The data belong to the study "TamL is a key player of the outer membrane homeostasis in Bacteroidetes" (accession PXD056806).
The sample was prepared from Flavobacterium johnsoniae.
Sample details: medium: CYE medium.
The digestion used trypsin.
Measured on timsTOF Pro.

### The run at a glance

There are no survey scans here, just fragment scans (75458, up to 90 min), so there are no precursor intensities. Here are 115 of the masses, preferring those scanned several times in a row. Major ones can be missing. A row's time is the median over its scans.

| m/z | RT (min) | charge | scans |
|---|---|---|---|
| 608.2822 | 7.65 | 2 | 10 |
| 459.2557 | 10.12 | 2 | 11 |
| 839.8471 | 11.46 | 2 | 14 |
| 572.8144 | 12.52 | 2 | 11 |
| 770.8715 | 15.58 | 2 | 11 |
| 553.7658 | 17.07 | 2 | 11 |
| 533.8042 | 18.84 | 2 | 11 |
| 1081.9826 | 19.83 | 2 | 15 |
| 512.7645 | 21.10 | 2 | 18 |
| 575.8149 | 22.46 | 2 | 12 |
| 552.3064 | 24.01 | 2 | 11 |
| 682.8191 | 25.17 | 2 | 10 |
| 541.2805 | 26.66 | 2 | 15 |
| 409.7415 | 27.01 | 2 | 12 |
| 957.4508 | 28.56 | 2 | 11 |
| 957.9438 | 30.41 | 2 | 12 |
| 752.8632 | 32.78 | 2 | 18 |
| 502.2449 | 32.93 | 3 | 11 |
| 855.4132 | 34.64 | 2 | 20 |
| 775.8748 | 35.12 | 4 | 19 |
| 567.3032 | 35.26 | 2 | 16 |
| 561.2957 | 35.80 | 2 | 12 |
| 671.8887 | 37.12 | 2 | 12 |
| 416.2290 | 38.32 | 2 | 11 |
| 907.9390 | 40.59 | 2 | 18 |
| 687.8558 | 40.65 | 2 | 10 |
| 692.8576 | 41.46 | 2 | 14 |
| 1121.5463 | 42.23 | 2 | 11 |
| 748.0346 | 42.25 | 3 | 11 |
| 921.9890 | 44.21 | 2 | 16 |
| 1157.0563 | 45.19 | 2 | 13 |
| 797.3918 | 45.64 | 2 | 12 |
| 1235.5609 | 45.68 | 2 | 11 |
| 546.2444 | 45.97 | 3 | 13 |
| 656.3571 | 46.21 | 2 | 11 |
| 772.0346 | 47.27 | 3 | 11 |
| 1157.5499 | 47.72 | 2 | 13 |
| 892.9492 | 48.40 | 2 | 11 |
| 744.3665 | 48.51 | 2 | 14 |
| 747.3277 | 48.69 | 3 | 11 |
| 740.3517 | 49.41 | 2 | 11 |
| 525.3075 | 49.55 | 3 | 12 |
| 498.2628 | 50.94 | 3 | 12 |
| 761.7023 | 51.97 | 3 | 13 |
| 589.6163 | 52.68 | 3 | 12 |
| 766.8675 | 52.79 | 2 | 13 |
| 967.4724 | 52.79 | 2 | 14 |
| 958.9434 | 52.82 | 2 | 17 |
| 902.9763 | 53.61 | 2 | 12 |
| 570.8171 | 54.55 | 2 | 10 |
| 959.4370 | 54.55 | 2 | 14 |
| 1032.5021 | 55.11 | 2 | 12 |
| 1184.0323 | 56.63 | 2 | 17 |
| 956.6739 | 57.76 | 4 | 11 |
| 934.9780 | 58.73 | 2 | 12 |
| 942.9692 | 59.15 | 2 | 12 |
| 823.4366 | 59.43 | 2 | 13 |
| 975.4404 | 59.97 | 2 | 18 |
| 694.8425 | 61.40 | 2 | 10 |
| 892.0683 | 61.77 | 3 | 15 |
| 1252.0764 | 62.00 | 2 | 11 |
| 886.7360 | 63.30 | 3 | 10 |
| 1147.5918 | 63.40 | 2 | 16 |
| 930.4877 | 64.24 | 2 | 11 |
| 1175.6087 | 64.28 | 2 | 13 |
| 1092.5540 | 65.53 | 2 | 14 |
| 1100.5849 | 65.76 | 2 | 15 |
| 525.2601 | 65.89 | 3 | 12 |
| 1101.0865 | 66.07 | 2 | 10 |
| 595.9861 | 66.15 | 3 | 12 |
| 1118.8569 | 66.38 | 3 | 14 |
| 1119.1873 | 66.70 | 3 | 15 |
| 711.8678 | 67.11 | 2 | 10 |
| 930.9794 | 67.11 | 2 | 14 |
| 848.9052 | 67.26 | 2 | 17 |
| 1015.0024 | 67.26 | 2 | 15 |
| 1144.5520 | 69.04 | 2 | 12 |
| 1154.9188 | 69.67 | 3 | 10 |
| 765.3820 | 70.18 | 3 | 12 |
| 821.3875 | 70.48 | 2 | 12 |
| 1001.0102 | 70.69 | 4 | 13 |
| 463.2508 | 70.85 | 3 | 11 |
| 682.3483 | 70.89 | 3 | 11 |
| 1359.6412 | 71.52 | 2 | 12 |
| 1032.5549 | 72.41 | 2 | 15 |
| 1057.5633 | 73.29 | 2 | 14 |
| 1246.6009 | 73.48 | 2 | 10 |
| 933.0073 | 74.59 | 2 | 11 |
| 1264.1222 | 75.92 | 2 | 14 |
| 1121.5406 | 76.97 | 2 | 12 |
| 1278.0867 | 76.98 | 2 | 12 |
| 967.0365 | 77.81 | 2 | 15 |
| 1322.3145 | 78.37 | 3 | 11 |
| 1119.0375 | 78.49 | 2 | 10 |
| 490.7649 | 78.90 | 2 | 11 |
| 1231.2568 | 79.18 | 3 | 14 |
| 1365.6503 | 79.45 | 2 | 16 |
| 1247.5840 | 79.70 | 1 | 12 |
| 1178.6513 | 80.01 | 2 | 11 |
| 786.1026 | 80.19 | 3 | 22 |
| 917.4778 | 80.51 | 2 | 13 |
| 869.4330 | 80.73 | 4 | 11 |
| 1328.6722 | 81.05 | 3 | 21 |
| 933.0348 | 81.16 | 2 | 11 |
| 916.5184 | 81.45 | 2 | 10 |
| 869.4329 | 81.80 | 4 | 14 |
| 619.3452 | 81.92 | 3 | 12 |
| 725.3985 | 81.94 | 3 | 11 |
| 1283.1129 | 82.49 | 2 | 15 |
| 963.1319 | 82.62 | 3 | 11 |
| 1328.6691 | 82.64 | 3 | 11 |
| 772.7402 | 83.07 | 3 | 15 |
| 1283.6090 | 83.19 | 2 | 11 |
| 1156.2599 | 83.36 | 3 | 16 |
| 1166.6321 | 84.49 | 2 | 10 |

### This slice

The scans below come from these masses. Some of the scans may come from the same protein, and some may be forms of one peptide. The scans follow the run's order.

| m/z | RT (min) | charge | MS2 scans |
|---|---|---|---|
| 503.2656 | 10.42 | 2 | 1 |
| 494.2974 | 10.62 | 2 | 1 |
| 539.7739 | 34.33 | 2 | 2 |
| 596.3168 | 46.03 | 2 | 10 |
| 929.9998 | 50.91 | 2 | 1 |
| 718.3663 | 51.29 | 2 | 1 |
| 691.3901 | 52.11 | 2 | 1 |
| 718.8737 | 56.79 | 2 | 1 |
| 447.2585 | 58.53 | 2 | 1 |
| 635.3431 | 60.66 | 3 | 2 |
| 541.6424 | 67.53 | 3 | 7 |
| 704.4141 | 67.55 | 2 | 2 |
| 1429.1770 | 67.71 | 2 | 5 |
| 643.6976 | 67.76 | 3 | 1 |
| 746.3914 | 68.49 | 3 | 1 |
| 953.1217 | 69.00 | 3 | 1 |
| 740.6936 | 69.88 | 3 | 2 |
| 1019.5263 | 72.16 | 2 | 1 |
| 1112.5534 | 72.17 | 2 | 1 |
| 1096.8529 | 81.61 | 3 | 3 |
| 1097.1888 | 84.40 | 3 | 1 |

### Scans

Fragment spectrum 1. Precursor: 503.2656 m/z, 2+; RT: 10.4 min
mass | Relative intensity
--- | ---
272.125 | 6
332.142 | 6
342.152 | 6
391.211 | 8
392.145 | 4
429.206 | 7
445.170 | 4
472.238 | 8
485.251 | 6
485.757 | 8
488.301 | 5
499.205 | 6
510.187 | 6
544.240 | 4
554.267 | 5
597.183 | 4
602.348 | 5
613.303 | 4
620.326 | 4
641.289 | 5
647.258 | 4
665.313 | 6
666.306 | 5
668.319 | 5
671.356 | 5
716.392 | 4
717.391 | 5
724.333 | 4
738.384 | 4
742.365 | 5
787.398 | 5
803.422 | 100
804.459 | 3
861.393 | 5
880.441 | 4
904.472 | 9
Candidates, best first:
- TTSNNEVLK [0.99]
Protein: Hypothetical lipoprotein (Fjoh_5006, A5F9W8)
Explained peaks:
m/z 272.125: b3-H2O
m/z 488.301: y4
m/z 602.348: y5
m/z 647.258: b6
m/z 716.392: y6
m/z 803.422: y7
m/z 904.472: y8

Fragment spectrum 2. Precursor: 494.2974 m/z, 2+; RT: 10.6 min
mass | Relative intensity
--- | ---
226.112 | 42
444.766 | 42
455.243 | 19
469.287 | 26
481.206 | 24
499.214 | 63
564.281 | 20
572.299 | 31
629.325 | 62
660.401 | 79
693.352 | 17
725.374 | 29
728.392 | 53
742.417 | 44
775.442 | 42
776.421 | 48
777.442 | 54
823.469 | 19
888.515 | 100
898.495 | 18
Candidates, best first:
- VIDGTNKIK [0.98]
Protein: Hypothetical lipoprotein (Fjoh_5006, A5F9W8)
Explained peaks:
m/z 444.766: y8++
m/z 660.401: y6
m/z 728.392: b7
m/z 775.442: y7
m/z 823.469: b8-H2O
m/z 888.515: y8

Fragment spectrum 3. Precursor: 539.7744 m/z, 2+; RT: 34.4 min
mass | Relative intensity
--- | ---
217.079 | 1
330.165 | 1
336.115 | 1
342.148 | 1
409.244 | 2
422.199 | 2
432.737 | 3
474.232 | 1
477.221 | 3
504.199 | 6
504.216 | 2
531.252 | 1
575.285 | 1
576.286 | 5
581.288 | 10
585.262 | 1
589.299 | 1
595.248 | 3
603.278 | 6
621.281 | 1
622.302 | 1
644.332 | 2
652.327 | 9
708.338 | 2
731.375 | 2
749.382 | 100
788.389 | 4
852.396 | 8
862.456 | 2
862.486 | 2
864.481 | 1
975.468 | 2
Candidates, best first:
- TDIPAGDYVK [0.99]
Protein: Hypothetical lipoprotein (Fjoh_5006, A5F9W8)
Explained peaks:
m/z 217.079: b2
m/z 330.165: b3
m/z 336.115: internal GDY
m/z 409.244: y3
m/z 531.252: precursor-NH3++
m/z 581.288: y5
m/z 603.278: internal PAGDYV
m/z 652.327: y6
m/z 731.375: y7-H2O
m/z 749.382: y7
m/z 862.456: y8

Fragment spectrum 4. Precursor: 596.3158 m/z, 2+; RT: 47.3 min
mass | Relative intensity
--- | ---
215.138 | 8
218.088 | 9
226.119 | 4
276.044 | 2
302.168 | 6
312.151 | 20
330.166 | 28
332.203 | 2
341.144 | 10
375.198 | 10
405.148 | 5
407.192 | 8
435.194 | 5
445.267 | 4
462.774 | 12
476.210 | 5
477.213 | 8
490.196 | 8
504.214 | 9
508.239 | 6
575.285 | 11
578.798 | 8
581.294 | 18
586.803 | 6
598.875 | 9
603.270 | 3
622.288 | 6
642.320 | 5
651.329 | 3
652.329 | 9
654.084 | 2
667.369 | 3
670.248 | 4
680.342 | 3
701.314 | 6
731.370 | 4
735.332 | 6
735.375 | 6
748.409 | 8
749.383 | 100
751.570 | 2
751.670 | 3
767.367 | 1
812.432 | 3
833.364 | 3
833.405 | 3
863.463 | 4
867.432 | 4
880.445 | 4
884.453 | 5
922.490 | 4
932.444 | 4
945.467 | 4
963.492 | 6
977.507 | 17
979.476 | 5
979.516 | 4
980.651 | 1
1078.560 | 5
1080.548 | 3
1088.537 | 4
Relative to scan 3, the neutral mass is about 113.08 Da heavier. Shared peaks include scan 3's y5, y6 and y7. Moved by the same mass: scan 3's b2 to 330.166 (b3 here).
Candidates, best first:
- LTDIPAGDYVK [0.99]
Protein: Hypothetical lipoprotein (Fjoh_5006, A5F9W8)
Explained peaks:
m/z 215.138: b2
m/z 226.119: internal PAG
m/z 302.168: a3
m/z 312.151: b3-H2O
m/z 330.166: b3
m/z 341.144: internal PAGD
m/z 375.198: y7++
m/z 581.294: y5
m/z 652.329: y6
m/z 731.370: y7-H2O
m/z 749.383: y7
m/z 977.507: y9
m/z 1078.560: y10

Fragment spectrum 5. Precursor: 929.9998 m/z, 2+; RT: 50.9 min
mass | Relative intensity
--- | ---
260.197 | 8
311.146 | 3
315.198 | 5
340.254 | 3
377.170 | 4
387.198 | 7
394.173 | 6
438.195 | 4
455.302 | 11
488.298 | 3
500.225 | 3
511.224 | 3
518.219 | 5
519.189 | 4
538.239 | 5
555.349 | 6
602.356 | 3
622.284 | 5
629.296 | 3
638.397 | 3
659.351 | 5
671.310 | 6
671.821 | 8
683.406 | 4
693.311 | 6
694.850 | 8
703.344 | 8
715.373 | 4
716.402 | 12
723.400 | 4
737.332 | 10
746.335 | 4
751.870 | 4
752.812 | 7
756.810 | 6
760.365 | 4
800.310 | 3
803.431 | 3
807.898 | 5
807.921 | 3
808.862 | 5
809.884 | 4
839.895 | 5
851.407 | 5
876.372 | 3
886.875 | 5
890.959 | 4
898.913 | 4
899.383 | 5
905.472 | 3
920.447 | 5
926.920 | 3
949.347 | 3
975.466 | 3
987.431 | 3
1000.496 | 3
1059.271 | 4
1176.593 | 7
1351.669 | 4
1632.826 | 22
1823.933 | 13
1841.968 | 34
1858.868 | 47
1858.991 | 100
Compared with scan 1, this peptide measures about 853.47 Da heavier. Shared peaks include that scan's y5, y6 and y7.
Candidates, best first:
- LILNTQGNTTSNNEVLK [0.99]
Protein: Hypothetical lipoprotein (Fjoh_5006, A5F9W8)
Explained peaks:
m/z 260.197: y2
m/z 340.254: b3
m/z 555.349: b5
m/z 602.356: y5
m/z 683.406: b6
m/z 694.850: y13-NH3++
m/z 703.344: y13++
m/z 716.402: y6
m/z 723.400: b7-NH3
m/z 751.870: y14-NH3++
m/z 760.365: y14++
m/z 803.431: y7
m/z 807.898: y15-H2O++
m/z 1176.593: y11
m/z 1632.826: y15
m/z 1858.991: precursor

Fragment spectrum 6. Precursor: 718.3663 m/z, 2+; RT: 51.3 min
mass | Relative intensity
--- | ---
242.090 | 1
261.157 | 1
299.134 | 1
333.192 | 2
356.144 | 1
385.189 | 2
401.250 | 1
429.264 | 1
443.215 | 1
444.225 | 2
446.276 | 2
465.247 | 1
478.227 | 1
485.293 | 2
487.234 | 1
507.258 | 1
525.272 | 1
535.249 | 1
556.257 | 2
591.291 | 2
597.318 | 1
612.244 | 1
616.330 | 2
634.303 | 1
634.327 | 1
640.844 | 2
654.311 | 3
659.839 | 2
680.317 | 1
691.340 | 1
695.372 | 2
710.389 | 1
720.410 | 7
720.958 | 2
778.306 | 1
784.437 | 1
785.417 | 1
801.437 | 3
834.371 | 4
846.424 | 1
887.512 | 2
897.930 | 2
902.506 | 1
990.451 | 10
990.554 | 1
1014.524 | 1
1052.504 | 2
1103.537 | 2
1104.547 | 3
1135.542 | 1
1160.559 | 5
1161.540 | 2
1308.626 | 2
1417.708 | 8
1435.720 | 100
Candidates, best first:
- KFGIGVDEEQWK [0.99]
Protein: Hypothetical lipoprotein (Fjoh_5006, A5F9W8)
Explained peaks:
m/z 333.192: b3
m/z 444.225: y3-NH3
m/z 446.276: b4
m/z 654.311: y11++
m/z 990.451: y8
m/z 1103.537: b10
m/z 1160.559: y10
m/z 1435.720: precursor

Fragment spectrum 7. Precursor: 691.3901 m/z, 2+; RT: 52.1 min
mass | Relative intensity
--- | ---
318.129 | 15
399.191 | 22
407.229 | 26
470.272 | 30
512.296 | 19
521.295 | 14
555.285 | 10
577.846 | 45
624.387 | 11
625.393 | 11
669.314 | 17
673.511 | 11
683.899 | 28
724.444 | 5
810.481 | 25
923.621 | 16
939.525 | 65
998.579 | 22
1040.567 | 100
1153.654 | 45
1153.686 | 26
Candidates, best first:
- EVITESVINLHK [0.90]
Protein: HEAT repeat domain-containing protein (Fjoh_3922, A5FCY7)
Explained peaks:
m/z 318.129: internal TES
m/z 470.272: y8++
m/z 624.387: y5
m/z 810.481: y7
m/z 939.525: y8
m/z 1040.567: y9
m/z 1153.654: y10

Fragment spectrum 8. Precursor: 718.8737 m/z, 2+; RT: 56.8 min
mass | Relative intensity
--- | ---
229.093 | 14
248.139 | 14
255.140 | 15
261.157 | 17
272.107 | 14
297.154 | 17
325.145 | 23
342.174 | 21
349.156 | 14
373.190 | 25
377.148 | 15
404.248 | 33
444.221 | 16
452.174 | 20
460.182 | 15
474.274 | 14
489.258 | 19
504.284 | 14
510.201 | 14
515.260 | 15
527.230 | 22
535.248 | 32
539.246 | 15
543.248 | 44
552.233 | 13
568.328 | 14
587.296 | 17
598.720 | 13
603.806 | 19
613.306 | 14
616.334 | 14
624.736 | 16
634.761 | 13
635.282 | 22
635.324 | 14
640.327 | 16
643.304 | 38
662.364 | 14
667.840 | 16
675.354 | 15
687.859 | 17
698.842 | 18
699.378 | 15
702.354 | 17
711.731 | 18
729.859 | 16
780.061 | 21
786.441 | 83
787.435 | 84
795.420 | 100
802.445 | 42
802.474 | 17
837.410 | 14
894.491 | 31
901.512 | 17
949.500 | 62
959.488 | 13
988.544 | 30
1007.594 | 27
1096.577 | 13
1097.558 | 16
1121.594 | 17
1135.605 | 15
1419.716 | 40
Candidates, best first:
- NNSNLVLDYGISK [0.90]
Protein: Bacterial surface antigen (D15) domain-containing protein (SAMN05444388_102571, A0A1M5JK11)
Explained peaks:
m/z 229.093: b2
m/z 404.248: y4
m/z 504.284: y9++
m/z 543.248: b5
m/z 795.420: y7
m/z 894.491: y8

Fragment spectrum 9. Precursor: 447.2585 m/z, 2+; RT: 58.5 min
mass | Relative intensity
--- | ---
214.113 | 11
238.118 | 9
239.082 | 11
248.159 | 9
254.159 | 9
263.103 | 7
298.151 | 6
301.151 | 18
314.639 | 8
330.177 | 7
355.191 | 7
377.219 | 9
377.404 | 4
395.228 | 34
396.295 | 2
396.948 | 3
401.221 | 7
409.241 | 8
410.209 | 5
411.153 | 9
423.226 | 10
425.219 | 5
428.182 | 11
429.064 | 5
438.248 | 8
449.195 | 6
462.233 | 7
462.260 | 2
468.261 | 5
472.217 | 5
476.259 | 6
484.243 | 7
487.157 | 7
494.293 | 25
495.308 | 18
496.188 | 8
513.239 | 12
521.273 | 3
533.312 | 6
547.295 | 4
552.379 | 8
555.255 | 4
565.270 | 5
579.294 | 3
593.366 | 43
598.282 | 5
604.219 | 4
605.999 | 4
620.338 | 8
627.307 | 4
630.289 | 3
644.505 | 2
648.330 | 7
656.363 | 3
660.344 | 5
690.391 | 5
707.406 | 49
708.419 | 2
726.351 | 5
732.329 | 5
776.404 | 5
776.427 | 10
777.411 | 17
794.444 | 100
Candidates, best first:
- VSNVVFTK [0.99]
Protein: Hypothetical lipoprotein (Fjoh_5006, A5F9W8)
Explained peaks:
m/z 248.159: y2
m/z 301.151: b3
m/z 377.219: y3-H2O
m/z 395.228: y3
m/z 438.248: precursor-H2O++
m/z 494.293: y4
m/z 593.366: y5
m/z 690.391: y6-NH3
m/z 707.406: y6
m/z 776.427: y7-H2O
m/z 777.411: y7-NH3
m/z 794.444: y7

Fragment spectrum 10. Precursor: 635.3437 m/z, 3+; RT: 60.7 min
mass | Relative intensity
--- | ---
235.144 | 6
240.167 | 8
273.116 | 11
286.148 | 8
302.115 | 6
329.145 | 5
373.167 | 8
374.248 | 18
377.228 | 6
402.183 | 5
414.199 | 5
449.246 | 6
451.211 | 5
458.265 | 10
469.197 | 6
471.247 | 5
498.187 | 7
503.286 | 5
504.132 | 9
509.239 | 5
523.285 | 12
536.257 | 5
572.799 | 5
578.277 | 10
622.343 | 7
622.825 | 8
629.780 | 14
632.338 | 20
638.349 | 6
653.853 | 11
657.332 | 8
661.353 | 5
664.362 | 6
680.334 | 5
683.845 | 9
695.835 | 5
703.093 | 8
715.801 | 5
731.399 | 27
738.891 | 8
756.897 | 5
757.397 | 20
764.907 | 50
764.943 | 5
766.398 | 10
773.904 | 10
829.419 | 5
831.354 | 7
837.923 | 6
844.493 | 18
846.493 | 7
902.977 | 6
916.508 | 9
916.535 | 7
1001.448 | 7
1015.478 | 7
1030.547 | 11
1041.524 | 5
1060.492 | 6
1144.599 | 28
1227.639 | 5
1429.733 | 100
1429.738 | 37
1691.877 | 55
Candidates, best first: unknown

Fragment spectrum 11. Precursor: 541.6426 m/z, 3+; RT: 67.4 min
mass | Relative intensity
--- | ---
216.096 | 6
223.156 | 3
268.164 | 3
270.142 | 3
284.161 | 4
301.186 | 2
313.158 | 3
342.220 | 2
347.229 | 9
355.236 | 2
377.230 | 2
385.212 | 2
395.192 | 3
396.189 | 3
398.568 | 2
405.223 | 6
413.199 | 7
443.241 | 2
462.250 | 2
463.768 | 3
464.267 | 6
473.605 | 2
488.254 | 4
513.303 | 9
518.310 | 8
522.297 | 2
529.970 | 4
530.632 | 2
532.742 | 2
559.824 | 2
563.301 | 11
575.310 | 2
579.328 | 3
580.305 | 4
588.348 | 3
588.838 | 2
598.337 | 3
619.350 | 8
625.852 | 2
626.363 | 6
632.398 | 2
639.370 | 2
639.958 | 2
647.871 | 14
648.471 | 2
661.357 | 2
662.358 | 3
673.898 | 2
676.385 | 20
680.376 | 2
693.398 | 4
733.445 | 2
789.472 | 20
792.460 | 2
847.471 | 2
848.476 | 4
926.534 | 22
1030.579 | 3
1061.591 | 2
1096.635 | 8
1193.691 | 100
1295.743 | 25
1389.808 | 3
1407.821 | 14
Candidates, best first:
- TNITPAVHIITDLSK [0.99]
Protein: Hypothetical lipoprotein (Fjoh_5006, A5F9W8)
Explained peaks:
m/z 216.096: b2
m/z 268.164: internal PAV
m/z 301.186: a3
m/z 347.229: y3
m/z 405.223: internal PAVH
m/z 413.199: b4-NH3
m/z 462.250: y4
m/z 463.768: y8++
m/z 513.303: y9++
m/z 518.310: internal PAVHI
m/z 522.297: b10-NH3++
m/z 563.301: y5
m/z 580.305: b6-H2O
m/z 588.348: y11-H2O++
m/z 588.838: y11-NH3++
m/z 647.871: y12++
m/z 676.385: y6
m/z 789.472: y7
m/z 926.534: y8
m/z 1096.635: y10
m/z 1193.691: y11
m/z 1389.808: y13-H2O
m/z 1407.821: y13

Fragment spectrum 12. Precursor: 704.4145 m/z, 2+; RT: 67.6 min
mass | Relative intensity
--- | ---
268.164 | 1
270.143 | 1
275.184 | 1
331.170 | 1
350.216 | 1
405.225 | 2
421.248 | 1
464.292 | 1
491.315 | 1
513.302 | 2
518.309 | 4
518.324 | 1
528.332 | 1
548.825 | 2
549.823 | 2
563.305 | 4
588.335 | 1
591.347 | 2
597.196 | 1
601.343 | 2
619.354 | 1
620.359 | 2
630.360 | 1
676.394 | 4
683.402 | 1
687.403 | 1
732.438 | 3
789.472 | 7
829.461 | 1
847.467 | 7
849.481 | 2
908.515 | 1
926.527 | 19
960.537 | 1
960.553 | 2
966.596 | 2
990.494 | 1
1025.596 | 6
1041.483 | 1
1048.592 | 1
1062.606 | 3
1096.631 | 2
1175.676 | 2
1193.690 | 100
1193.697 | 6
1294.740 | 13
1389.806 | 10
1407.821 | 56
Against scan 11, the neutral mass is about 215.09 Da lighter. Recurring here: scan 11's y5, y6, y7, y8, y9++, y10 and y11.
Candidates, best first:
- ITPAVHIITDLSK [0.99]
Protein: Hypothetical lipoprotein (Fjoh_5006, A5F9W8)
Explained peaks:
m/z 268.164: internal PAV
m/z 270.143: internal TPA
m/z 350.216: internal VHI
m/z 405.225: internal PAVH
m/z 464.292: b5-H2O
m/z 513.302: y9++
m/z 518.309: internal PAVHI
m/z 548.825: y10++
m/z 563.305: y5
m/z 588.335: y11-H2O++
m/z 601.343: b6-H2O
m/z 619.354: b6
m/z 676.394: y6
m/z 732.438: b7
m/z 789.472: y7
m/z 908.515: y8-H2O
m/z 926.527: y8
m/z 1025.596: y9
m/z 1096.631: y10
m/z 1175.676: y11-H2O
m/z 1193.690: y11
m/z 1294.740: y12
m/z 1407.821: precursor

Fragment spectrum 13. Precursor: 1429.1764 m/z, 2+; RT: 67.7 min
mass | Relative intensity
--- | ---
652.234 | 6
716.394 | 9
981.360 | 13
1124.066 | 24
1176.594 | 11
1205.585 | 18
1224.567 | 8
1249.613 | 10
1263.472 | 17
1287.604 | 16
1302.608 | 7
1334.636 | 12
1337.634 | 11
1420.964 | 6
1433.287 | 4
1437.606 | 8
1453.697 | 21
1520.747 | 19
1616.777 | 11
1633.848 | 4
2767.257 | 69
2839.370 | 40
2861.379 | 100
Candidates, best first:
- FDNAYGTNDLILNTQ(+0.98)GNTTSNNEVLK [0.30]
- FDNAYGTNDLILN(+0.98)TQGNTTSNNEVLK [0.25]
Protein: Hypothetical lipoprotein (Fjoh_5006, A5F9W8), if the peptide is right
Explained peaks (top candidate):
m/z 716.394: y6
m/z 981.360: b9-NH3
m/z 1124.066: y21++
m/z 1176.594: y11
m/z 1205.585: y22++
m/z 1224.567: b11
m/z 1287.604: y12-H2O
m/z 1337.634: b12
m/z 1520.747: y14
m/z 1616.777: y15-NH3

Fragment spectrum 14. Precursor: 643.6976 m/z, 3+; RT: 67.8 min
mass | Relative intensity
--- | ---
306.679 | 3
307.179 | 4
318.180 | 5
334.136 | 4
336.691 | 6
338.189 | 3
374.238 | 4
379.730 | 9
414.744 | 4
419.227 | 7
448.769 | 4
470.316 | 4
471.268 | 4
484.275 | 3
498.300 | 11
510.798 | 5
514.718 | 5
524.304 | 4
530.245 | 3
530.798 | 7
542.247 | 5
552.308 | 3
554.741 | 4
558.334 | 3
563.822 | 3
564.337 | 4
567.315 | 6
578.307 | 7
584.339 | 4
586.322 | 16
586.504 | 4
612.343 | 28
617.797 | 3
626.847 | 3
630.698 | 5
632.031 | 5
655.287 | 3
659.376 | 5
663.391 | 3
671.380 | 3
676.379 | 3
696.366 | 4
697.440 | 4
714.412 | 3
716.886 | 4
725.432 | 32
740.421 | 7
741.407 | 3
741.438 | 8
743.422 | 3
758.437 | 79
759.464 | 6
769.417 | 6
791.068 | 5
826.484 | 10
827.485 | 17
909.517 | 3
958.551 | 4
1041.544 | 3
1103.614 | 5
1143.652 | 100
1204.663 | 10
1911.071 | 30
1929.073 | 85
Candidates, best first: unknown

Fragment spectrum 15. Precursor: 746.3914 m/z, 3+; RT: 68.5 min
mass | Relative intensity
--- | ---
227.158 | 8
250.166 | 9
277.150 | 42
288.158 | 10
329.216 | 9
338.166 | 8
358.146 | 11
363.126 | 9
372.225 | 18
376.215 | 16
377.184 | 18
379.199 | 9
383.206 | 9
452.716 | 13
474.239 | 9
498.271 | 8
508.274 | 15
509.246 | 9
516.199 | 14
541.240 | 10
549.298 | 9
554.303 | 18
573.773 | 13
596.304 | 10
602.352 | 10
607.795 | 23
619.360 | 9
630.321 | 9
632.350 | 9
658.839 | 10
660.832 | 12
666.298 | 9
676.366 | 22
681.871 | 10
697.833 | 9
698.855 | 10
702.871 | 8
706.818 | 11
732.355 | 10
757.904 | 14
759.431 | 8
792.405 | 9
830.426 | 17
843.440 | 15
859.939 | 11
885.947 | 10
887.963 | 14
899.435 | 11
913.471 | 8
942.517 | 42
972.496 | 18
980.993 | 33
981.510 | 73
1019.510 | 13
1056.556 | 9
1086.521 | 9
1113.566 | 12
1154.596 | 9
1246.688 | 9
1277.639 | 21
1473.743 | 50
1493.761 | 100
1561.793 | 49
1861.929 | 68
Candidates, best first:
- YIVSNVVFTKADGSTFTYPK [0.90]
Protein: Hypothetical lipoprotein (Fjoh_5006, A5F9W8)
Explained peaks:
m/z 277.150: b2
m/z 508.274: y4
m/z 607.795: y11++
m/z 676.366: b6
m/z 843.440: y7
m/z 887.963: y16++
m/z 972.496: y18-NH3++
m/z 980.993: y18++
m/z 1086.521: y10
m/z 1561.793: y14
m/z 1861.929: y17

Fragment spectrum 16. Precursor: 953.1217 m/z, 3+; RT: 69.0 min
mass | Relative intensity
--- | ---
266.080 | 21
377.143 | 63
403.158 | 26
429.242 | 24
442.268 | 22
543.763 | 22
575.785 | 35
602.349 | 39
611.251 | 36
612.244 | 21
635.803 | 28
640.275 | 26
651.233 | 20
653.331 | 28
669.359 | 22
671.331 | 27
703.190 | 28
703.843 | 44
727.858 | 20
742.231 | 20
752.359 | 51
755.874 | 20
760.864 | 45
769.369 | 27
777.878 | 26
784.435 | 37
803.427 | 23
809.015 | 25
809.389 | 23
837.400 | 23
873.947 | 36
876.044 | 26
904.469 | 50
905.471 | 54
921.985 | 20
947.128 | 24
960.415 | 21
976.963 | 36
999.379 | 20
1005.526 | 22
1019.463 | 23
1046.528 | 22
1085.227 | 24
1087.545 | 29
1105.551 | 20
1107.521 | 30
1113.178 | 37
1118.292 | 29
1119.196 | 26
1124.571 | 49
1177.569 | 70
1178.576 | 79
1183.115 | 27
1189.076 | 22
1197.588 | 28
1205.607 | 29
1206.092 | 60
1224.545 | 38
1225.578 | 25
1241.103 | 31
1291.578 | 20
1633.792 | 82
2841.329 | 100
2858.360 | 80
Compared with scan 1, this peptide measures about 1851.83 Da heavier. Recurring here: that scan's y5, y7 and y8.
Candidates, best first:
- FDNAYGTNDLILNTQGN(+0.98)TTSNNEVLK [0.85]
Protein: Hypothetical lipoprotein (Fjoh_5006, A5F9W8)
Explained peaks:
m/z 377.143: b3
m/z 442.268: internal ILNT
m/z 602.349: y5
m/z 611.251: b5
m/z 651.233: b6-NH3
m/z 703.843: y13++
m/z 752.359: y14-NH3++
m/z 760.864: y14++
m/z 803.427: y7
m/z 873.947: y16++
m/z 904.469: y8
m/z 905.471: y8 iso1
m/z 921.985: y17-NH3++
m/z 947.128: precursor-H2O+++
m/z 1005.526: y9
m/z 1177.569: y11
m/z 1178.576: y11 iso1
m/z 1205.607: y22++
m/z 1224.545: b11
m/z 1241.103: y23++
m/z 1633.792: y15

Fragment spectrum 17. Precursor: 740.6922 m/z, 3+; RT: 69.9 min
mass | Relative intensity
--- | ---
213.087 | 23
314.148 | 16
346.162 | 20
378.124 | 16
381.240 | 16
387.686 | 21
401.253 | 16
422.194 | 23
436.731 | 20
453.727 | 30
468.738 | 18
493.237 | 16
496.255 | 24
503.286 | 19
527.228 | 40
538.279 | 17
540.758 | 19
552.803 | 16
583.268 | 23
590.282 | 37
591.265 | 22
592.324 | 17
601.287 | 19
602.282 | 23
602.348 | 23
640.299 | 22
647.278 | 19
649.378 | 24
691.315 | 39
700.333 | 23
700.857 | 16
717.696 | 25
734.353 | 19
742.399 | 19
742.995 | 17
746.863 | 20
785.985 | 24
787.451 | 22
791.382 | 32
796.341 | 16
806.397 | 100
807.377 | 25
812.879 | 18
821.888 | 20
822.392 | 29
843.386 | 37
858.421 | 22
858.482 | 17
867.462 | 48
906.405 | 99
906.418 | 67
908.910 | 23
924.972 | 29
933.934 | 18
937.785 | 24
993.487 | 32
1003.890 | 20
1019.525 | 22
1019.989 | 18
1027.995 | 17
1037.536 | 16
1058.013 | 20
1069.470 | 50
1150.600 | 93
Candidates, best first: no reliable match
Part of the spectrum fits: SRFFNATVNLYNTTWNDR, 3+, precursor 740.36. Ions: b4 538.279, y5 691.315, y7 906.405, y8 1069.470, b10 1150.600

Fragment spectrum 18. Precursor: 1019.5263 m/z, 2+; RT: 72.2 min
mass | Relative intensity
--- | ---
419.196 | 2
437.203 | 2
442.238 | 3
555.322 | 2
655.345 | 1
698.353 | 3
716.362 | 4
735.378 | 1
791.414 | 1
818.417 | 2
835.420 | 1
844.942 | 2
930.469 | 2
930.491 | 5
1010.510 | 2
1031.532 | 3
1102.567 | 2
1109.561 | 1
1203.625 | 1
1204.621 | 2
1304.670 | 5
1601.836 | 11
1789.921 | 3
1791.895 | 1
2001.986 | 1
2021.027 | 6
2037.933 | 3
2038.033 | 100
Candidates, best first:
- TFTSPTVTTATPFMIHTGK [0.99]
Protein: Hypothetical lipoprotein (Fjoh_5006, A5F9W8)
Explained peaks:
m/z 419.196: b4-H2O
m/z 437.203: b4
m/z 442.238: y4
m/z 555.322: y5
m/z 716.362: b7-H2O
m/z 835.420: b8
m/z 844.942: y16++
m/z 930.491: y8
m/z 1010.510: precursor-H2O++
m/z 1031.532: y9
m/z 1102.567: y10
m/z 1203.625: y11
m/z 1304.670: y12
m/z 1601.836: y15
m/z 1789.921: y17
m/z 2038.033: precursor

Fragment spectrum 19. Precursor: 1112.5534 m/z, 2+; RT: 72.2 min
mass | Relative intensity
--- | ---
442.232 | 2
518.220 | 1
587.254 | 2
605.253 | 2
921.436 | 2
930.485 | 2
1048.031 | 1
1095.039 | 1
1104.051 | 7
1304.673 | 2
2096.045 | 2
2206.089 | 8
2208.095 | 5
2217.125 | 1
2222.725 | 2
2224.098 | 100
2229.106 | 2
Against scan 18, the neutral mass is about 186.05 Da heavier. The peaks in common include scan 18's y4, y8 and y12.
Candidates, best first:
- EGTFTSPTVTTATPFMIHTGK [0.60]
Protein: Hypothetical lipoprotein (Fjoh_5006, A5F9W8), if the peptide is right
Explained peaks:
m/z 442.232: y4
m/z 518.220: b5-H2O
m/z 605.253: b6-H2O
m/z 930.485: y8
m/z 1048.031: y20++
m/z 1104.051: precursor-NH3++
m/z 1304.673: y12
m/z 2224.098: precursor

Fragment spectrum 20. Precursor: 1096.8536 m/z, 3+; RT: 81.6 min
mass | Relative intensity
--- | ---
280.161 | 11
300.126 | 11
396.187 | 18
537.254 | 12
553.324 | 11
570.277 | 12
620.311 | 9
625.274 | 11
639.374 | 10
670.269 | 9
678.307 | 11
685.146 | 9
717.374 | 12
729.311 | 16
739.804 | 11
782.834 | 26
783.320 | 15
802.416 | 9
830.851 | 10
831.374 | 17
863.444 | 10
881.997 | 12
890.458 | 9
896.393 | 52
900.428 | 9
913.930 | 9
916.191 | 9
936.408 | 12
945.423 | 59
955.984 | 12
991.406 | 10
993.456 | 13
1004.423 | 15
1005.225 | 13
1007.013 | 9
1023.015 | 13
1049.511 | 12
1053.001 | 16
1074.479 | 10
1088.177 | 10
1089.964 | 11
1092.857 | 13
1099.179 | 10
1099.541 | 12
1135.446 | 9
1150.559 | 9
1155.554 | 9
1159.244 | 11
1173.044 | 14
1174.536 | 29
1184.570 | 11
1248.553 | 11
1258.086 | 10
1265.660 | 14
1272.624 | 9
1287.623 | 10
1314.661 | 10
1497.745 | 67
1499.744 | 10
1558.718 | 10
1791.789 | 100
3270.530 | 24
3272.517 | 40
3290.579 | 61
Candidates, best first:
- LSDNNSGGMGAMIMGGANLPLITQNFNTM(+15.99)FR [0.90]
Protein: Hypothetical lipoprotein (Fjoh_5006, A5F9W8)
Explained peaks:
m/z 537.254: y8++
m/z 570.277: y4
m/z 670.269: b7-H2O
m/z 831.374: y6
m/z 945.423: y7
m/z 1004.423: b11
m/z 1135.446: b12
m/z 1174.536: y9
m/z 1248.553: b13
m/z 1272.624: y23++
m/z 1287.623: y10
m/z 1497.745: y12
m/z 1791.789: b19

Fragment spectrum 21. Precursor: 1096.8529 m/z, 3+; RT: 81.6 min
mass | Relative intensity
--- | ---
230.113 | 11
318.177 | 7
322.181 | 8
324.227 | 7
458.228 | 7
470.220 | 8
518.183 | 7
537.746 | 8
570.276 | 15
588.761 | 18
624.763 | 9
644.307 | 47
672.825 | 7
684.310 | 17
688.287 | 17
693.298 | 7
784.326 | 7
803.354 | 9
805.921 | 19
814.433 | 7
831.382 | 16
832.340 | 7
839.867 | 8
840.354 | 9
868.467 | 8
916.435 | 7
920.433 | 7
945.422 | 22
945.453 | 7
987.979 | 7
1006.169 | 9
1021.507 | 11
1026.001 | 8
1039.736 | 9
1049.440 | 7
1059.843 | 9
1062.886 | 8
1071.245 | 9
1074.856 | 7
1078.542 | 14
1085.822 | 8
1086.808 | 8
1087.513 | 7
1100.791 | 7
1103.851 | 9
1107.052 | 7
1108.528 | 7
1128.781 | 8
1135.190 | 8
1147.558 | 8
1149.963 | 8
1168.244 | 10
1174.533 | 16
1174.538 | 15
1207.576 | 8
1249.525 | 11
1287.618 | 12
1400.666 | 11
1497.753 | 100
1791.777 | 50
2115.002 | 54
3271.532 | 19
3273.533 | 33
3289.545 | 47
The same precursor as scan 20 and at about the same time. Shared peaks include that scan's b19, y4, y6, y7, y9, y10 and y12.
Candidates, best first:
- LSDNNSGGMGAMIMGGANLPLITQNFNTM(+15.99)FR [0.90]
Protein: Hypothetical lipoprotein (Fjoh_5006, A5F9W8)
Explained peaks:
m/z 230.113: internal TQ
m/z 324.227: internal LPL
m/z 570.276: y4
m/z 644.307: y10++
m/z 684.310: y5
m/z 688.287: b7
m/z 805.921: y13++
m/z 831.382: y6
m/z 945.422: y7
m/z 1174.533: y9
m/z 1287.618: y10
m/z 1497.753: y12
m/z 1791.777: b19
m/z 2115.002: b22

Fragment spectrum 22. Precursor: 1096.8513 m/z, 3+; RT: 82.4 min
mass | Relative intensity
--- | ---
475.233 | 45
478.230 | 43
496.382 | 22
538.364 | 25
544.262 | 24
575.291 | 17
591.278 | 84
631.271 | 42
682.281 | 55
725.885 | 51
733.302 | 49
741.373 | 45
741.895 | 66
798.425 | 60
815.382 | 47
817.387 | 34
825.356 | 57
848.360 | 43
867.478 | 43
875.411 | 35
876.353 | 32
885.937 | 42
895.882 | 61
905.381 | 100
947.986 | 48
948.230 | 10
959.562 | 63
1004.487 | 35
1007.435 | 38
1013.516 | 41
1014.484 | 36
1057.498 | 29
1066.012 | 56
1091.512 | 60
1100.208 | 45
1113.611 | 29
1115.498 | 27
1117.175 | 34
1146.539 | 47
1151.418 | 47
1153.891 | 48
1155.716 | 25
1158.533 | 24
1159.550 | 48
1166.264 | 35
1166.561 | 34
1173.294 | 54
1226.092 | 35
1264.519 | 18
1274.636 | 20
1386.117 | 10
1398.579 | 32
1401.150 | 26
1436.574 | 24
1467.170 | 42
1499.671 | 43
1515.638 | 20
Candidates, best first:
- LSDNNSGGMGAM(+15.99)IMGGANLPLITQNFNTMFR [0.45]
- LSDNNSGGM(+15.99)GAMIMGGANLPLITQNFNTMFR [0.10]
- LSDNNSGGMGAMIM(+15.99)GGANLPLITQNFNTMFR [0.05]
Protein: Hypothetical lipoprotein (Fjoh_5006, A5F9W8), if the peptide is right
Explained peaks (top candidate):
m/z 631.271: b6
m/z 741.373: y12++
m/z 815.382: y6
m/z 848.360: a9
m/z 876.353: b9
m/z 1004.487: y18-NH3++
m/z 1057.498: y8
m/z 1158.533: y9
m/z 1264.519: b13

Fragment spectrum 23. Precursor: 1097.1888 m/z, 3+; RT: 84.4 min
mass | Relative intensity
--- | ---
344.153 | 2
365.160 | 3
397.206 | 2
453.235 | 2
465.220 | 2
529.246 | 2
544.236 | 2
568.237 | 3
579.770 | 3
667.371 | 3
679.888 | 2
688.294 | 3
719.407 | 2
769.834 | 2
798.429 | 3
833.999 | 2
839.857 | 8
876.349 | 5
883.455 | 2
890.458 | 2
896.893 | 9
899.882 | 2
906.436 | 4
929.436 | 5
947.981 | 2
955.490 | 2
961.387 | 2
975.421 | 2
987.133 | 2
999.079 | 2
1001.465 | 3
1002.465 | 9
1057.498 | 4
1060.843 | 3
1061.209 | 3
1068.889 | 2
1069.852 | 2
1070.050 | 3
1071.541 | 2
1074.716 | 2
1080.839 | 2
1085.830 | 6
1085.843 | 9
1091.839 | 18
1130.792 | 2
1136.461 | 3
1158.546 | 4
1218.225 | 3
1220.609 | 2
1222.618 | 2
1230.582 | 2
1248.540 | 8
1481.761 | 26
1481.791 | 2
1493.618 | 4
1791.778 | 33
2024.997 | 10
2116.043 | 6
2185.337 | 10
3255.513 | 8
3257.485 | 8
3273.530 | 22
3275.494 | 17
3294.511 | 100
Candidates, best first:
- LSDNNSGGMGAMIM(+15.99)GGANLPLITQNFNTMFR as its M+1 isotope [0.65]
- LSDNNSGGMGAMIM(+15.99)GGAN(+0.98)LPLITQNFNTMFR [0.15]
- LSDNNSGGMGAM(+15.99)IMGGANLPLITQNFNTMFR as its M+1 isotope [0.05]
Protein: Hypothetical lipoprotein (Fjoh_5006, A5F9W8)
Explained peaks (top candidate):
m/z 453.235: y3
m/z 465.220: y7++
m/z 529.246: y8++
m/z 544.236: b5
m/z 579.770: y9++
m/z 688.294: b7
m/z 876.349: b9
m/z 890.458: y15++
m/z 929.436: y7
m/z 1057.498: y8
m/z 1158.546: y9
m/z 1248.540: b13
m/z 1481.761: y12

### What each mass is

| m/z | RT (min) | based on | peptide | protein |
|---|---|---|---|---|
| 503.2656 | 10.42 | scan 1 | TTSNNEVLK | Hypothetical lipoprotein (A5F9W8) |
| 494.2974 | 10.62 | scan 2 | VIDGTNKIK | Hypothetical lipoprotein (A5F9W8) |
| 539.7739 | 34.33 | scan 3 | TDIPAGDYVK | Hypothetical lipoprotein (A5F9W8) |
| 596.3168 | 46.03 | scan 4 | LTDIPAGDYVK | Hypothetical lipoprotein (A5F9W8) |
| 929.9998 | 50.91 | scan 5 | LILNTQGNTTSNNEVLK | Hypothetical lipoprotein (A5F9W8) |
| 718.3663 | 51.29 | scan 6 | KFGIGVDEEQWK | Hypothetical lipoprotein (A5F9W8) |
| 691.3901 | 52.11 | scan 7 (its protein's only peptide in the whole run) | EVITESVINLHK | HEAT repeat domain-containing protein (A5FCY7) (rests on one peptide) |
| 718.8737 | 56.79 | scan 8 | NNSNLVLDYGISK | Bacterial surface antigen (D15) domain-containing protein (A0A1M5JK11) |
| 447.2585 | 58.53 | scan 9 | VSNVVFTK | Hypothetical lipoprotein (A5F9W8) |
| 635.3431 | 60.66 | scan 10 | unlabelled | - |
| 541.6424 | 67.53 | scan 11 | TNITPAVHIITDLSK | Hypothetical lipoprotein (A5F9W8) |
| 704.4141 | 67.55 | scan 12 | ITPAVHIITDLSK | Hypothetical lipoprotein (A5F9W8) |
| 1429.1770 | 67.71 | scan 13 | FDNAYGTNDLILNTQ(+0.98)GNTTSNNEVLK (only a guess) | Hypothetical lipoprotein (A5F9W8), if the peptide is right |
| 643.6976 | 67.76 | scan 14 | unlabelled | - |
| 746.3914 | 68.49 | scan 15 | YIVSNVVFTKADGSTFTYPK | Hypothetical lipoprotein (A5F9W8) |
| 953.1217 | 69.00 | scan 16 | FDNAYGTNDLILNTQGN(+0.98)TTSNNEVLK | Hypothetical lipoprotein (A5F9W8) |
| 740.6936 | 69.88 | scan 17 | unlabelled | - |
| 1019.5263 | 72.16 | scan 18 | TFTSPTVTTATPFMIHTGK | Hypothetical lipoprotein (A5F9W8) |
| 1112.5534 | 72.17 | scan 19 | EGTFTSPTVTTATPFMIHTGK (uncertain) | Hypothetical lipoprotein (A5F9W8), if the peptide is right |
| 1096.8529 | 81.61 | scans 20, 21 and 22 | LSDNNSGGMGAMIMGGANLPLITQNFNTM(+15.99)FR | Hypothetical lipoprotein (A5F9W8) |
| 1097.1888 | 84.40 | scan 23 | LSDNNSGGMGAMIM(+15.99)GGANLPLITQNFNTMFR as its M+1 isotope (modification uncertain) | Hypothetical lipoprotein (A5F9W8) |

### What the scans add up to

- Scans 1, 2, 3, 4, 5, 6, 9, 11, 12, 15, 16, 18, 20, 21 and 23: 13 peptides of Hypothetical lipoprotein (Fjoh_5006, A5F9W8). These scans cover residues 39-64, 70-89, 108-118, 120-131, 165-183 and 205-259 of its 266 residues. Scans 13, 19 and 22 may belong here too.